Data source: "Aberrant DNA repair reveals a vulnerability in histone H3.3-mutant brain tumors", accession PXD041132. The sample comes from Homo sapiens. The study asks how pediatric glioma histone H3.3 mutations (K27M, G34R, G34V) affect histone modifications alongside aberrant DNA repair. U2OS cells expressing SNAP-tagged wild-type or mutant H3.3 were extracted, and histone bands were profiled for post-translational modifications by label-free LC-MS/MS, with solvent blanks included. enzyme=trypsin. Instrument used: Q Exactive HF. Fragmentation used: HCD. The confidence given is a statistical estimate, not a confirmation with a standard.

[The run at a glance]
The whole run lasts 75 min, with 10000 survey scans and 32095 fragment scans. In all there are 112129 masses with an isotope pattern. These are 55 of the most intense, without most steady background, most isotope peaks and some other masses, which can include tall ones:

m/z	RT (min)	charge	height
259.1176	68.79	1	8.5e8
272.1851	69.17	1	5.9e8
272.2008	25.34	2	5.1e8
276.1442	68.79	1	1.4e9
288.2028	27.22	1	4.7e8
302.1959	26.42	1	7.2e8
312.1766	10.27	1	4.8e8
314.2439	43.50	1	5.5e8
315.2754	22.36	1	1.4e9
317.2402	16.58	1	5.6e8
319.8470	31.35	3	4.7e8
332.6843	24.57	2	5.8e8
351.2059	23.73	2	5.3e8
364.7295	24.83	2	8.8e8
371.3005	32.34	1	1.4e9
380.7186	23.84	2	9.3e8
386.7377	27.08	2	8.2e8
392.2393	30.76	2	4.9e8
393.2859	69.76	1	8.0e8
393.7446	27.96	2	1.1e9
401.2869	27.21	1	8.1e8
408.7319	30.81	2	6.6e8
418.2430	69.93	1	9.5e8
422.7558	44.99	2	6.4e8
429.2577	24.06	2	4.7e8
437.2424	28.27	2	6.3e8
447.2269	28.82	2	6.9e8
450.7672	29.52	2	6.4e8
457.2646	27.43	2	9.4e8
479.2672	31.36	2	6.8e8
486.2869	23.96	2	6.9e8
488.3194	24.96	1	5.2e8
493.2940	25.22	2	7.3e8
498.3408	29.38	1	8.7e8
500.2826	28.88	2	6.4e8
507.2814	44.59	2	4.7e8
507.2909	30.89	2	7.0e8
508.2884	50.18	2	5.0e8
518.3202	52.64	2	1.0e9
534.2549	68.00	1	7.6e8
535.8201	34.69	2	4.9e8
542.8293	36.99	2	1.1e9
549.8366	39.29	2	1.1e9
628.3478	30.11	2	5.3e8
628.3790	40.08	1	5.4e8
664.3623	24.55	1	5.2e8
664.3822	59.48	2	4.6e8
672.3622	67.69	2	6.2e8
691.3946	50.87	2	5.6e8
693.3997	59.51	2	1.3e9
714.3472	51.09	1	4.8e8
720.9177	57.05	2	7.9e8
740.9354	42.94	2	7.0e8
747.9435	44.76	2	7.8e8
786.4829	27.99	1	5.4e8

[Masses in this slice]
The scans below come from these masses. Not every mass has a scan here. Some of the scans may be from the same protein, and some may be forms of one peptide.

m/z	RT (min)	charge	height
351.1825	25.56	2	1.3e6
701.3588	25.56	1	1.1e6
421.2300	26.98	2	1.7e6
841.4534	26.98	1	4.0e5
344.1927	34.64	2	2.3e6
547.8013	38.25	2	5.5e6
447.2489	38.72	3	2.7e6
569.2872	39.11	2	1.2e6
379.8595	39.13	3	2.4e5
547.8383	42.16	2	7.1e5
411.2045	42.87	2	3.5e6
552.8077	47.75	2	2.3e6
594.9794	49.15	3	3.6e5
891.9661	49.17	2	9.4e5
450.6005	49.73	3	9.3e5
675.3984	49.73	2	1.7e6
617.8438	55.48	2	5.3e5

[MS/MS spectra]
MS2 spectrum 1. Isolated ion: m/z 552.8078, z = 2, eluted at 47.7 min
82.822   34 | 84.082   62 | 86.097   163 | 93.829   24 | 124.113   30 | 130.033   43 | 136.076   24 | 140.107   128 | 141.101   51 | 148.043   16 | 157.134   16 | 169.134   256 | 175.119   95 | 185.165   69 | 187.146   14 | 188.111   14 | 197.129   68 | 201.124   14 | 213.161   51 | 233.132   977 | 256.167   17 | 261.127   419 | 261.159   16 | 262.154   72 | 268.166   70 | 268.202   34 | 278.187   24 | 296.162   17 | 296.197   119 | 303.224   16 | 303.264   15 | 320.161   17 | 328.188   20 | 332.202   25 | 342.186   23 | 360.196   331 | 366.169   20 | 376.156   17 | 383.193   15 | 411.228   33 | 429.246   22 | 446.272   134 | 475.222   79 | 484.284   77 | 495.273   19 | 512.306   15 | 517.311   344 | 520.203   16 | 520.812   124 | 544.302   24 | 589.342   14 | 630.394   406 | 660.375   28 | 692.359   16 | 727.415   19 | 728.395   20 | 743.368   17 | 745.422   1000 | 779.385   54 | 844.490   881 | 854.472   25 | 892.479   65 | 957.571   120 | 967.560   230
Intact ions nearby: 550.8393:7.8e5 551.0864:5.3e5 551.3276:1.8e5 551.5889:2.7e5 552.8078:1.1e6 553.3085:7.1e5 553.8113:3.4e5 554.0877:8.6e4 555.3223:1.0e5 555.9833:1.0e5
Matched peaks: 86.097 is immonium L/I; 175.119 is y1; 185.165 is LV-CO internal; 197.129 is b2-CH4SO; 213.161 is LV internal; 233.132 is a2; 256.167 is AK[+56.0262] internal; 261.127 is b2; 262.154 is y2; 296.197 is b3-CH4SO; 328.188 is LVD internal; 332.202 is a3; 342.186 is b3-H2O; 360.196 is b3; 411.228 is b4-CH4SO; 429.246 is y3-NH3; 446.272 is y3; 475.222 is b4; 517.311 is y4; 520.812 is precursor-CH4SO++; 630.394 is y5; 727.415 is y6-H2O; 728.395 is y6-NH3; 745.422 is y6; 844.490 is y7; 957.571 is y8
First choice: M[+15.9949]LVDLAK[+56.0262]SR, probability 0.90

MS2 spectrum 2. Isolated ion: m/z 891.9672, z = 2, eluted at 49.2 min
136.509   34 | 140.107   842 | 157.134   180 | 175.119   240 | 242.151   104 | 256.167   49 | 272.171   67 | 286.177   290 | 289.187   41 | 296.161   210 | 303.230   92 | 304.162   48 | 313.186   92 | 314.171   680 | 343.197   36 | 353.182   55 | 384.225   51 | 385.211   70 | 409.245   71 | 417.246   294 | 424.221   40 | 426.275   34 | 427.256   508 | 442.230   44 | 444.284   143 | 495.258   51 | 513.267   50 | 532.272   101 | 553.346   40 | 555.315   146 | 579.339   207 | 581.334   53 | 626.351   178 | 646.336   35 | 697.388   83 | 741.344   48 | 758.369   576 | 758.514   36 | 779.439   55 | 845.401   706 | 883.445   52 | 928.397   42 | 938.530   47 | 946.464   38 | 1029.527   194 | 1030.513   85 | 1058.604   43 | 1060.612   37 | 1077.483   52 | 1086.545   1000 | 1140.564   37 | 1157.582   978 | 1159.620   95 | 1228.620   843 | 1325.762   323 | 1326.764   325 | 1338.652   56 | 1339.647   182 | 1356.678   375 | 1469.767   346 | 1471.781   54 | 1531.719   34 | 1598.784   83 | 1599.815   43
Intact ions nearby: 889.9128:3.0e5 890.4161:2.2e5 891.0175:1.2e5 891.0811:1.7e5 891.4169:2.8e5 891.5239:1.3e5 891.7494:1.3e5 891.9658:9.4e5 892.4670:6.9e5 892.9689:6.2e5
Matched peaks: 157.134 is a1; 175.119 is y1; 242.151 is LQ internal; 286.177 is a2; 296.161 is b2-H2O; 304.162 is y2; 313.186 is LQA internal; 314.171 is b2; 384.225 is LQAA internal; 409.245 is b3-H2O; 417.246 is y3; 427.256 is b3; 442.230 is ELQA internal; 532.272 is y4; 555.315 is b4; 626.351 is b5; 697.388 is b6; 741.344 is y6-NH3; 758.369 is y6; 845.401 is y7; 938.530 is b8; 1029.527 is y8; 1086.545 is y9; 1140.564 is y10-NH3; 1157.582 is y10; 1228.620 is y11; 1339.647 is y12-NH3; 1356.678 is y12; 1469.767 is y13
First choice: K[+56.0262]ELQAAGK[+56.0262]SPEDLER, probability 0.90

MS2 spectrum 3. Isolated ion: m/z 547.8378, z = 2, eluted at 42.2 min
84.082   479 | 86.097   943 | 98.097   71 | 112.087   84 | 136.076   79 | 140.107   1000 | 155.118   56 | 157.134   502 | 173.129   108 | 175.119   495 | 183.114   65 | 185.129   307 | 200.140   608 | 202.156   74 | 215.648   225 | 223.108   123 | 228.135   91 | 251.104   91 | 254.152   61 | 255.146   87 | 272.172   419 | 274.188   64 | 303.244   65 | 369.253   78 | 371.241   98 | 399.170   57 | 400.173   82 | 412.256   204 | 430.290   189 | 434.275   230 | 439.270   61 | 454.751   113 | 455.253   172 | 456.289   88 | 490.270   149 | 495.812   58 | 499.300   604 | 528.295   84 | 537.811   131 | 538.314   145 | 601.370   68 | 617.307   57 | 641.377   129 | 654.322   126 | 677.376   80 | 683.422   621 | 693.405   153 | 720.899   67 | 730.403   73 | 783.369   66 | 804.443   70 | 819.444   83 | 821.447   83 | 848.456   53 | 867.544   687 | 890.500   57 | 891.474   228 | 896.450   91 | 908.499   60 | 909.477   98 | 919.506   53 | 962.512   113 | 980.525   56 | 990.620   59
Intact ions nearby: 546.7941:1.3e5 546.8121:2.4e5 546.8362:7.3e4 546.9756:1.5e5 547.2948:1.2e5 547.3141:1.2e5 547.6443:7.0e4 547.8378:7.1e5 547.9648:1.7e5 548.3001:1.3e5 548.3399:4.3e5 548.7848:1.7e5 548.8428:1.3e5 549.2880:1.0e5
Matched peaks: 86.097 is immonium L/I; 112.087 is immonium R-NH3; 175.119 is y1; 200.140 is a2; 228.135 is b2; 255.146 is y2-NH3; 272.172 is y2; 369.253 is K[+56.0262]K[+56.0262] internal; 371.241 is y3; 412.256 is b3; 434.275 is y7++; 499.300 is y5; 683.422 is y6; 867.544 is y7
First choice: NIK[+56.0262]K[+56.0262]GAVPR, probability 0.90

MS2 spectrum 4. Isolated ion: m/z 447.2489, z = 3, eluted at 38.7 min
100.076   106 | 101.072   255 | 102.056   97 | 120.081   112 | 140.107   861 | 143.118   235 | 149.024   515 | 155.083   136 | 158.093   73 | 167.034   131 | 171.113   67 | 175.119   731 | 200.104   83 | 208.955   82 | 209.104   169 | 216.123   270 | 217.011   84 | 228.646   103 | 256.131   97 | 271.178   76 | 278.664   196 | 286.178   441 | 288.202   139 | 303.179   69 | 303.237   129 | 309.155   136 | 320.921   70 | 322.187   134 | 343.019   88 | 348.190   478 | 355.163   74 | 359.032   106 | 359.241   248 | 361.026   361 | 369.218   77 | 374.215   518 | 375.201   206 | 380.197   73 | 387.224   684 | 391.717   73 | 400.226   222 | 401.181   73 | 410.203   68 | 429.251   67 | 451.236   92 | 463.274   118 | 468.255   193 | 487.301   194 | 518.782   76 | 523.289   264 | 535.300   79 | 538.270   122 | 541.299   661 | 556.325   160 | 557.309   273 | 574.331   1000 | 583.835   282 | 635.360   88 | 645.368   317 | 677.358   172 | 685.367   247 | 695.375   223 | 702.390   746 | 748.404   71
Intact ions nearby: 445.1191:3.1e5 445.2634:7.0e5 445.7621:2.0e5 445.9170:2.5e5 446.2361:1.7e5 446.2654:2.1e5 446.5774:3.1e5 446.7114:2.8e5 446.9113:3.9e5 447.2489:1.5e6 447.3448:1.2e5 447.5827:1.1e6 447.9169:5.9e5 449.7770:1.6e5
Matched peaks: 101.072 is immonium Q; 155.083 is PG internal; 158.093 is y1-NH3; 175.119 is y1; 200.104 is AQ internal; 256.131 is TPG internal; 271.178 is y2-NH3; 278.664 is y5-H2O++; 286.178 is b2; 288.202 is y2; 309.155 is PGPG internal; 348.190 is b7++; 359.241 is y3; 369.218 is b3-H2O; 387.224 is b3; 391.717 is y8-NH3++; 400.226 is y8++; 429.251 is y4-NH3; 468.255 is y10-H2O++; 518.782 is y11-H2O++; 523.289 is b5-H2O; 541.299 is b5; 556.325 is y5-H2O; 557.309 is y5-NH3; 574.331 is y5; 645.368 is y6; 677.358 is b7-H2O; 685.367 is y7-NH3; 695.375 is b7; 702.390 is y7; 748.404 is b8-H2O
First choice: TK[+56.0262]TPGPGAQSALR, probability 0.75

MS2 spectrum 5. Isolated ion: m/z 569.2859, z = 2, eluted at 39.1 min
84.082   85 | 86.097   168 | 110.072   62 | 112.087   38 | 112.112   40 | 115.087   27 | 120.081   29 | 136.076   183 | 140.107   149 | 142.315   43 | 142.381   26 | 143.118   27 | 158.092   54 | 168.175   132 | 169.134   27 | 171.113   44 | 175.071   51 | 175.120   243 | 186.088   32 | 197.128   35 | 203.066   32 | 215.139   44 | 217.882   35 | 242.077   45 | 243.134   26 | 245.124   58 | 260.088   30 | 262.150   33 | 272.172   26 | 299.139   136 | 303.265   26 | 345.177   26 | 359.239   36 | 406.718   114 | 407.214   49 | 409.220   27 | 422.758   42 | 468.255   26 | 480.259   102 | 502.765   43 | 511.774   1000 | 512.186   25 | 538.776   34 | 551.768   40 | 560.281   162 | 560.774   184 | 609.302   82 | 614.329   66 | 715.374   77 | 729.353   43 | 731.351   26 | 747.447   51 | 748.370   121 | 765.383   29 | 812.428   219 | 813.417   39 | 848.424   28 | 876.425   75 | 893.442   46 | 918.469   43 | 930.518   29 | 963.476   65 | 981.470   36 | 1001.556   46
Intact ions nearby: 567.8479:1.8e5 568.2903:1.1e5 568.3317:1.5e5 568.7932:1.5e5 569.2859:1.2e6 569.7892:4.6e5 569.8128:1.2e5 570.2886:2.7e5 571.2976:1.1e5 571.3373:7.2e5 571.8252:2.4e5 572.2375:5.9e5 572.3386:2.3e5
Matched peaks: 86.097 is immonium L/I; 112.087 is immonium R-NH3; 120.081 is immonium F; 143.118 is GI-CO internal; 158.092 is y1-NH3; 171.113 is GI internal; 175.071 is a2; 175.120 is y1; 203.066 is b2; 242.077 is b3-H2O; 245.124 is y2-NH3; 260.088 is b3; 262.150 is y2; 409.220 is y3; 468.255 is y8++; 480.259 is y4; 502.765 is y9-H2O++; 511.774 is y9++; 560.281 is precursor-H2O++; 560.774 is precursor-NH3++; 609.302 is y5; 729.353 is b7; 748.370 is y6-NH3; 848.424 is a8; 876.425 is b8; 918.469 is y8-NH3
First choice: DSGIREAFSR, probability 0.99

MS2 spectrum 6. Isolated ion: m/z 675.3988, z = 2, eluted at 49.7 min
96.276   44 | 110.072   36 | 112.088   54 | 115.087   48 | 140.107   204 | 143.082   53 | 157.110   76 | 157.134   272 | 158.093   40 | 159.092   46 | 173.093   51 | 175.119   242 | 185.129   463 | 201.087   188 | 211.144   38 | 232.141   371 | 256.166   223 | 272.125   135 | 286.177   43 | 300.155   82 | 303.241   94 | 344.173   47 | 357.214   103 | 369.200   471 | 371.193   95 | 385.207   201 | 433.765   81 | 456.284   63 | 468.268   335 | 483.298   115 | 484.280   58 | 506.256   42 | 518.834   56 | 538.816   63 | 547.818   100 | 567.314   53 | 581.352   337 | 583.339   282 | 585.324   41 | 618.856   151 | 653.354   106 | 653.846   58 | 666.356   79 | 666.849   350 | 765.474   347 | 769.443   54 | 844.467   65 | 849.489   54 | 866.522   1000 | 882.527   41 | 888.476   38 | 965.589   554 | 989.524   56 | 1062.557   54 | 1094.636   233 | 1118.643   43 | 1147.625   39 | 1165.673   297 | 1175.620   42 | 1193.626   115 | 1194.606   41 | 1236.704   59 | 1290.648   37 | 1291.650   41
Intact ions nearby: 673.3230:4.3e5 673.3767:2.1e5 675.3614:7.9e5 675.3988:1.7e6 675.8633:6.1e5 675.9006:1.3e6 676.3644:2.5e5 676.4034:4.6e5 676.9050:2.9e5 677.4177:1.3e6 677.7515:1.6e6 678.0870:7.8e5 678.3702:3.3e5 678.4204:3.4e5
Matched peaks: 110.072 is immonium H; 112.088 is immonium R-NH3; 115.087 is AA-CO internal; 143.082 is AA internal; 157.110 is y1-H2O; 157.134 is a2; 158.093 is y1-NH3; 173.093 is AE-CO internal; 175.119 is y1; 185.129 is b2; 201.087 is AE internal; 232.141 is y2; 256.166 is b3; 272.125 is AAE internal; 286.177 is TK[+56.0262] internal; 300.155 is AEV internal; 357.214 is a4; 369.200 is y3; 371.193 is AAEV internal; 385.207 is b4; 433.765 is y7++; 456.284 is a5; 468.268 is y4; 483.298 is y8++; 484.280 is b5; 538.816 is y9-H2O++; 547.818 is y9++; 567.314 is b6-H2O; 581.352 is y5; 583.339 is y10++; 585.324 is b6; 618.856 is y11++; 765.474 is y6; 769.443 is b7; 849.489 is y7-NH3; 866.522 is y7; 882.527 is b8; 965.589 is y8; 1094.636 is y9; 1165.673 is y10; 1236.704 is y11
First choice: LAAEVTK[+56.0262]LVHGR, probability 0.90

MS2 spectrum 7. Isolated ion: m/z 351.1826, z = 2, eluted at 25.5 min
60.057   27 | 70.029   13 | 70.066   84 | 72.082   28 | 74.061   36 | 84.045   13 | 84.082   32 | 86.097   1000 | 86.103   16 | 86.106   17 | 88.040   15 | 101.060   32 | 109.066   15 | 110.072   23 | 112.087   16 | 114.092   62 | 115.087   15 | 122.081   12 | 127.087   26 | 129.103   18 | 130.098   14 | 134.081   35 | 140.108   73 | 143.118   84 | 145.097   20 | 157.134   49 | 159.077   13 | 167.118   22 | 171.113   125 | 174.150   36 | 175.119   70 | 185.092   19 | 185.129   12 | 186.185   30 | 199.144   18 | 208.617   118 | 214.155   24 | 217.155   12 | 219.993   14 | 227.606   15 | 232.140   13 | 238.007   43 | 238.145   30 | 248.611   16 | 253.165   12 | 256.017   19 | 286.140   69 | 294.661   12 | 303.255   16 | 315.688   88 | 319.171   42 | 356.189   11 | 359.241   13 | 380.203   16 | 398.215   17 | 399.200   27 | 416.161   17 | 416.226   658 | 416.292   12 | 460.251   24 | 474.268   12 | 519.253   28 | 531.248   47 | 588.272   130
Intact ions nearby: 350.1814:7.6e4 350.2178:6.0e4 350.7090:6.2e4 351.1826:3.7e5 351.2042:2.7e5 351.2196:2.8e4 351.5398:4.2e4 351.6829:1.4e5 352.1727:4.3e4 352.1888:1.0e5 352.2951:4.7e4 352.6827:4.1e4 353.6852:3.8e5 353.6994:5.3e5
Matched peaks: 70.066 is immonium P; 86.097 is immonium L/I; 88.040 is immonium D; 112.087 is immonium R-NH3; 143.118 is a2; 171.113 is b2; 175.119 is y1; 185.092 is PS internal; 208.617 is y4++; 232.140 is y2; 286.140 is b3; 319.171 is y3; 398.215 is y4-H2O; 399.200 is y4-NH3; 416.226 is y4; 531.248 is y5; 588.272 is y6
First choice: LGDPSGR, probability 0.99

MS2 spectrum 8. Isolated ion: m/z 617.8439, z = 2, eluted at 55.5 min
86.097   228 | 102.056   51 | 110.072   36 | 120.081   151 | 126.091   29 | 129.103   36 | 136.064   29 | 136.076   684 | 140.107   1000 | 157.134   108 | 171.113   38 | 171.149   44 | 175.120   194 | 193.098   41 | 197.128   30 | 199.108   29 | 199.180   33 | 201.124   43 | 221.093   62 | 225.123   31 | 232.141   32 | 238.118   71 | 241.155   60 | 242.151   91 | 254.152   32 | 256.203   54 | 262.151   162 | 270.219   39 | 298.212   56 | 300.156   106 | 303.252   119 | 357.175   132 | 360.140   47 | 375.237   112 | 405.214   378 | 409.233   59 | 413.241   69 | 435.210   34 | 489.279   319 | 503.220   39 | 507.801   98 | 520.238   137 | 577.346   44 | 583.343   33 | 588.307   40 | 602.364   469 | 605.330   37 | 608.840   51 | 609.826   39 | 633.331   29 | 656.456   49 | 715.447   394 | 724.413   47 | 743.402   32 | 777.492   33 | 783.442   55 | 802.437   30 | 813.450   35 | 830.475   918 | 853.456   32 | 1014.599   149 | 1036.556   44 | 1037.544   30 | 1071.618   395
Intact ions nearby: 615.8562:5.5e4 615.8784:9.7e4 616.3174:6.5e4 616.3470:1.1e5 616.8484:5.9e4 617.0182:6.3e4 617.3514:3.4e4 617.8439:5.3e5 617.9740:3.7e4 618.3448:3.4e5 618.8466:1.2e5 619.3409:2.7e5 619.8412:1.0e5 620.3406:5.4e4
Matched peaks: 86.097 is immonium L/I; 136.076 is immonium Y; 175.120 is y1; 193.098 is a2; 201.124 is LS internal; 221.093 is b2; 242.151 is GK[+56.0262] internal; 262.151 is y2; 300.156 is K[+56.0262]D internal; 375.237 is y3; 405.214 is b3; 413.241 is K[+56.0262]DL internal; 489.279 is y4; 503.220 is b4-NH3; 507.801 is y8++; 520.238 is b4; 602.364 is y5; 605.330 is a5; 608.840 is precursor-H2O++; 633.331 is b5; 715.447 is y6; 813.450 is y7-NH3; 830.475 is y7; 1014.599 is y8; 1071.618 is y9
First choice: YGK[+56.0262]DLLNLSR, probability 0.90

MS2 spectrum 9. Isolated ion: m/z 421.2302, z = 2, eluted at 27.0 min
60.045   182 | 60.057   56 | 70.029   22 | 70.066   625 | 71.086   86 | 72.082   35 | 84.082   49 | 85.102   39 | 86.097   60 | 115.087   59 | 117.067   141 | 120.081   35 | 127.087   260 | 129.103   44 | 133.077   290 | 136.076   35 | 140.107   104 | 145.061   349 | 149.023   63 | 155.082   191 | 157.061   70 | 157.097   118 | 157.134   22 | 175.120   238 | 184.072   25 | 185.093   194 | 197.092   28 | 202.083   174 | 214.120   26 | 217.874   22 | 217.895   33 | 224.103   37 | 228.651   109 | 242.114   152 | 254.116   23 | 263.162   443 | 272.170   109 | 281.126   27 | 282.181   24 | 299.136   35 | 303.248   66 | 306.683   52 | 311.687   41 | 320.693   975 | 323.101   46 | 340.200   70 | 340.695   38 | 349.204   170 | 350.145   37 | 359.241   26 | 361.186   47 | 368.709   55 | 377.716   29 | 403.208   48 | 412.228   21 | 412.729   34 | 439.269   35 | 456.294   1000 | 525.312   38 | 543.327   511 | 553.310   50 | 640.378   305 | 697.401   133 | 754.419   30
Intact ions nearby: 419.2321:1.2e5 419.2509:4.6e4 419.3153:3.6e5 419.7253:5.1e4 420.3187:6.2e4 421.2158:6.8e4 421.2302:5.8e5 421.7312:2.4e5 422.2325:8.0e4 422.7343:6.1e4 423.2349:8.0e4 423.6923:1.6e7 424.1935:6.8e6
Matched peaks: 60.045 is a1; 70.066 is immonium P; 117.067 is a2; 127.087 is GP-CO internal; 145.061 is b2; 155.082 is GP internal; 157.097 is PS-CO internal; 175.120 is y1; 184.072 is b3-H2O; 185.093 is PS internal; 202.083 is b3; 224.103 is GPS-H2O internal; 242.114 is GPS internal; 263.162 is y4-H2O++; 272.170 is y4++; 281.126 is b4-H2O; 282.181 is PK[+56.0262] internal; 299.136 is b4; 311.687 is y5-H2O++; 320.693 is y5++; 340.200 is y6-H2O++; 349.204 is y6++; 359.241 is y2; 368.709 is y7-H2O++; 377.716 is y7++; 412.228 is precursor-H2O++; 439.269 is y3-NH3; 456.294 is y3; 525.312 is y4-H2O; 543.327 is y4; 640.378 is y5; 697.401 is y6; 754.419 is y7
First choice: SGGPSPK[+56.0262]R, probability 0.90

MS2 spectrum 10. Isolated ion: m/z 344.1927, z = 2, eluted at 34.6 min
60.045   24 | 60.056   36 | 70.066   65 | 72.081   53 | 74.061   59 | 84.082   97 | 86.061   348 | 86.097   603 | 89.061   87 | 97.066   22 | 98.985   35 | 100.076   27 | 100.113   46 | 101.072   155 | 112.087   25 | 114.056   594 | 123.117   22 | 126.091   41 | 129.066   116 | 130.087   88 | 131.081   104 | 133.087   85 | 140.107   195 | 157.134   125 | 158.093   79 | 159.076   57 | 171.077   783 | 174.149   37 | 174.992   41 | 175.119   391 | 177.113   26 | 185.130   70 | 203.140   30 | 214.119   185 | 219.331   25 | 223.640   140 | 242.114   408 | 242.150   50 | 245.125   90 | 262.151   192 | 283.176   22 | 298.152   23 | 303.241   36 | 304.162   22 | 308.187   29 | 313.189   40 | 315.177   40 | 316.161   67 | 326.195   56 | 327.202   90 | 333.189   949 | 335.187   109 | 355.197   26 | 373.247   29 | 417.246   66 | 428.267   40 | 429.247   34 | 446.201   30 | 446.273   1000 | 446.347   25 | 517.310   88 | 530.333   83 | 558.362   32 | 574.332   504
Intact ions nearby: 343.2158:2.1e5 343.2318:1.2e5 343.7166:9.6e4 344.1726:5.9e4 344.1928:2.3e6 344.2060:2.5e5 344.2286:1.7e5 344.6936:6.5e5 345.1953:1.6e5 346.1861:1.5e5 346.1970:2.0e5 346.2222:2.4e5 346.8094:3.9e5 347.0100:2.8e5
Matched peaks: 60.045 is immonium S; 86.061 is a1; 86.097 is immonium L/I; 101.072 is GA-CO internal; 112.087 is immonium R-NH3; 114.056 is b1; 129.066 is GA internal; 131.081 is AS-CO internal; 157.134 is AI-CO internal; 158.093 is y1-NH3; 159.076 is AS internal; 171.077 is b2; 175.119 is y1; 185.130 is AI internal; 214.119 is a3; 223.640 is y4++; 242.114 is b3; 242.150 is GAI internal; 245.125 is y2-NH3; 262.151 is y2; 313.189 is GAIA internal; 315.177 is y3-H2O; 316.161 is y3-NH3; 327.202 is a4; 333.189 is y3; 335.187 is precursor-H2O++; 355.197 is b4; 428.267 is y4-H2O; 429.247 is y4-NH3; 446.273 is y4; 517.310 is y5; 574.332 is y6
First choice: [+42.0106]-AGAIASR, probability 0.50 or [+42.0106]-AGALASR, probability 0.50
Mass alone cannot separate the I and L versions.

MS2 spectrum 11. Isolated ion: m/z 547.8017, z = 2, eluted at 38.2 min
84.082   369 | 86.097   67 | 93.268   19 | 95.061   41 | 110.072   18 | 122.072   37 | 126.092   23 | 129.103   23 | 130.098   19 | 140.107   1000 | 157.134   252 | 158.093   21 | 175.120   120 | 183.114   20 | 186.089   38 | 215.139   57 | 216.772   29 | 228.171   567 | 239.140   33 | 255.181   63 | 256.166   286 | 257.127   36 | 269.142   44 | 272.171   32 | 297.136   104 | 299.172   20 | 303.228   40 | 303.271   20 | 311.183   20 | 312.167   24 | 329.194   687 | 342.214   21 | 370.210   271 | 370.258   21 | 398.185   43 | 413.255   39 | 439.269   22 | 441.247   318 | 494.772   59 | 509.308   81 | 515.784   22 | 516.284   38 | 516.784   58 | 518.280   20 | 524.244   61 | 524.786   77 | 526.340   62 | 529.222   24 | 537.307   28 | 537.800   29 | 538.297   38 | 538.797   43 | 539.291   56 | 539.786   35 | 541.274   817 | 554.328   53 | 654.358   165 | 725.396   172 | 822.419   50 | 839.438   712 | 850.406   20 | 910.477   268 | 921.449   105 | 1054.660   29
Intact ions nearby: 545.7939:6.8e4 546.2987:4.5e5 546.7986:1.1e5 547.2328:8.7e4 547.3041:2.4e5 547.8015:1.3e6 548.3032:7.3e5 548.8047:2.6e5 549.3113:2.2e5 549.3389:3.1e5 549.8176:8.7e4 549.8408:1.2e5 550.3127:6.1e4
Matched peaks: 86.097 is immonium L/I; 157.134 is a1; 158.093 is y1-NH3; 175.120 is y1; 186.089 is AN internal; 228.171 is a2; 239.140 is b2-NH3; 256.166 is b2; 257.127 is ANA internal; 272.171 is y2; 299.172 is NAI internal; 311.183 is y3-H2O; 312.167 is y3-NH3; 329.194 is y3; 342.214 is a3; 370.210 is b3; 413.255 is a4; 441.247 is b4; 524.244 is y5-NH3; 537.307 is b5-NH3; 538.797 is precursor-H2O++; 539.291 is precursor-NH3++; 541.274 is y5; 554.328 is b5; 654.358 is y6; 725.396 is y7; 822.419 is y8-NH3; 839.438 is y8; 910.477 is y9
First choice: K[+56.0262]ANAIPDGPR, probability 0.80 or [+56.0262]-KANAIPDGPR, probability 0.10
These differ only in where the modification sits.

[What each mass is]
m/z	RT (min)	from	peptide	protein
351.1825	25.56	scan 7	LGDPSGR	YARS2
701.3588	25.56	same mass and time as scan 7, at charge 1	LGDPSGR	YARS2
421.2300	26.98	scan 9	SGGPSPK[+56.0262]R	RBMXL1
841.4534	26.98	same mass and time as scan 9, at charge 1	SGGPSPK[+56.0262]R	RBMXL1
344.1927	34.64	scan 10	[+42.0106]-AGAIASR (I or L uncertain)	NF2 (or a close relative)
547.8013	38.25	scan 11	K[+56.0262]ANAIPDGPR (site uncertain)	YARS2
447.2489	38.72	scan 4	TK[+56.0262]TPGPGAQSALR (uncertain)	RPS14, if the peptide is right
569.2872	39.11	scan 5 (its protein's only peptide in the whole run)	DSGIREAFSR	GNA12 (rests on one peptide)
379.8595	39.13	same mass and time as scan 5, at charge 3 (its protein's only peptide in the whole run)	DSGIREAFSR	GNA12 (rests on one peptide)
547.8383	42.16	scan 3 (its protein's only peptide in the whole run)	NIK[+56.0262]K[+56.0262]GAVPR	HDAC6 (rests on one peptide)
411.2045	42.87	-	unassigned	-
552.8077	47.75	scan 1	M[+15.9949]LVDLAK[+56.0262]SR	GPI
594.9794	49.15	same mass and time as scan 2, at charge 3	K[+56.0262]ELQAAGK[+56.0262]SPEDLER	GPI
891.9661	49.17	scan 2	K[+56.0262]ELQAAGK[+56.0262]SPEDLER	GPI
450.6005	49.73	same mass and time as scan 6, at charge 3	LAAEVTK[+56.0262]LVHGR	YARS2
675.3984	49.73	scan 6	LAAEVTK[+56.0262]LVHGR	YARS2
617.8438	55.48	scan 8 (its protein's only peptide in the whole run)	YGK[+56.0262]DLLNLSR	PSTPIP2 (rests on one peptide)

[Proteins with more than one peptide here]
- Scans 1 and 2: 2 peptides of Glucose-6-phosphate isomerase (GPI, P06744). These scans cover residues 67-75 and 447-461 of its 558 residues.
- Scans 6, 7 and 11: 3 peptides of Tyrosine--tRNA ligase, mitochondrial (YARS2, Q9Y2Z4). These scans cover residues 119-125, 349-360 and 415-424 of its 477 residues.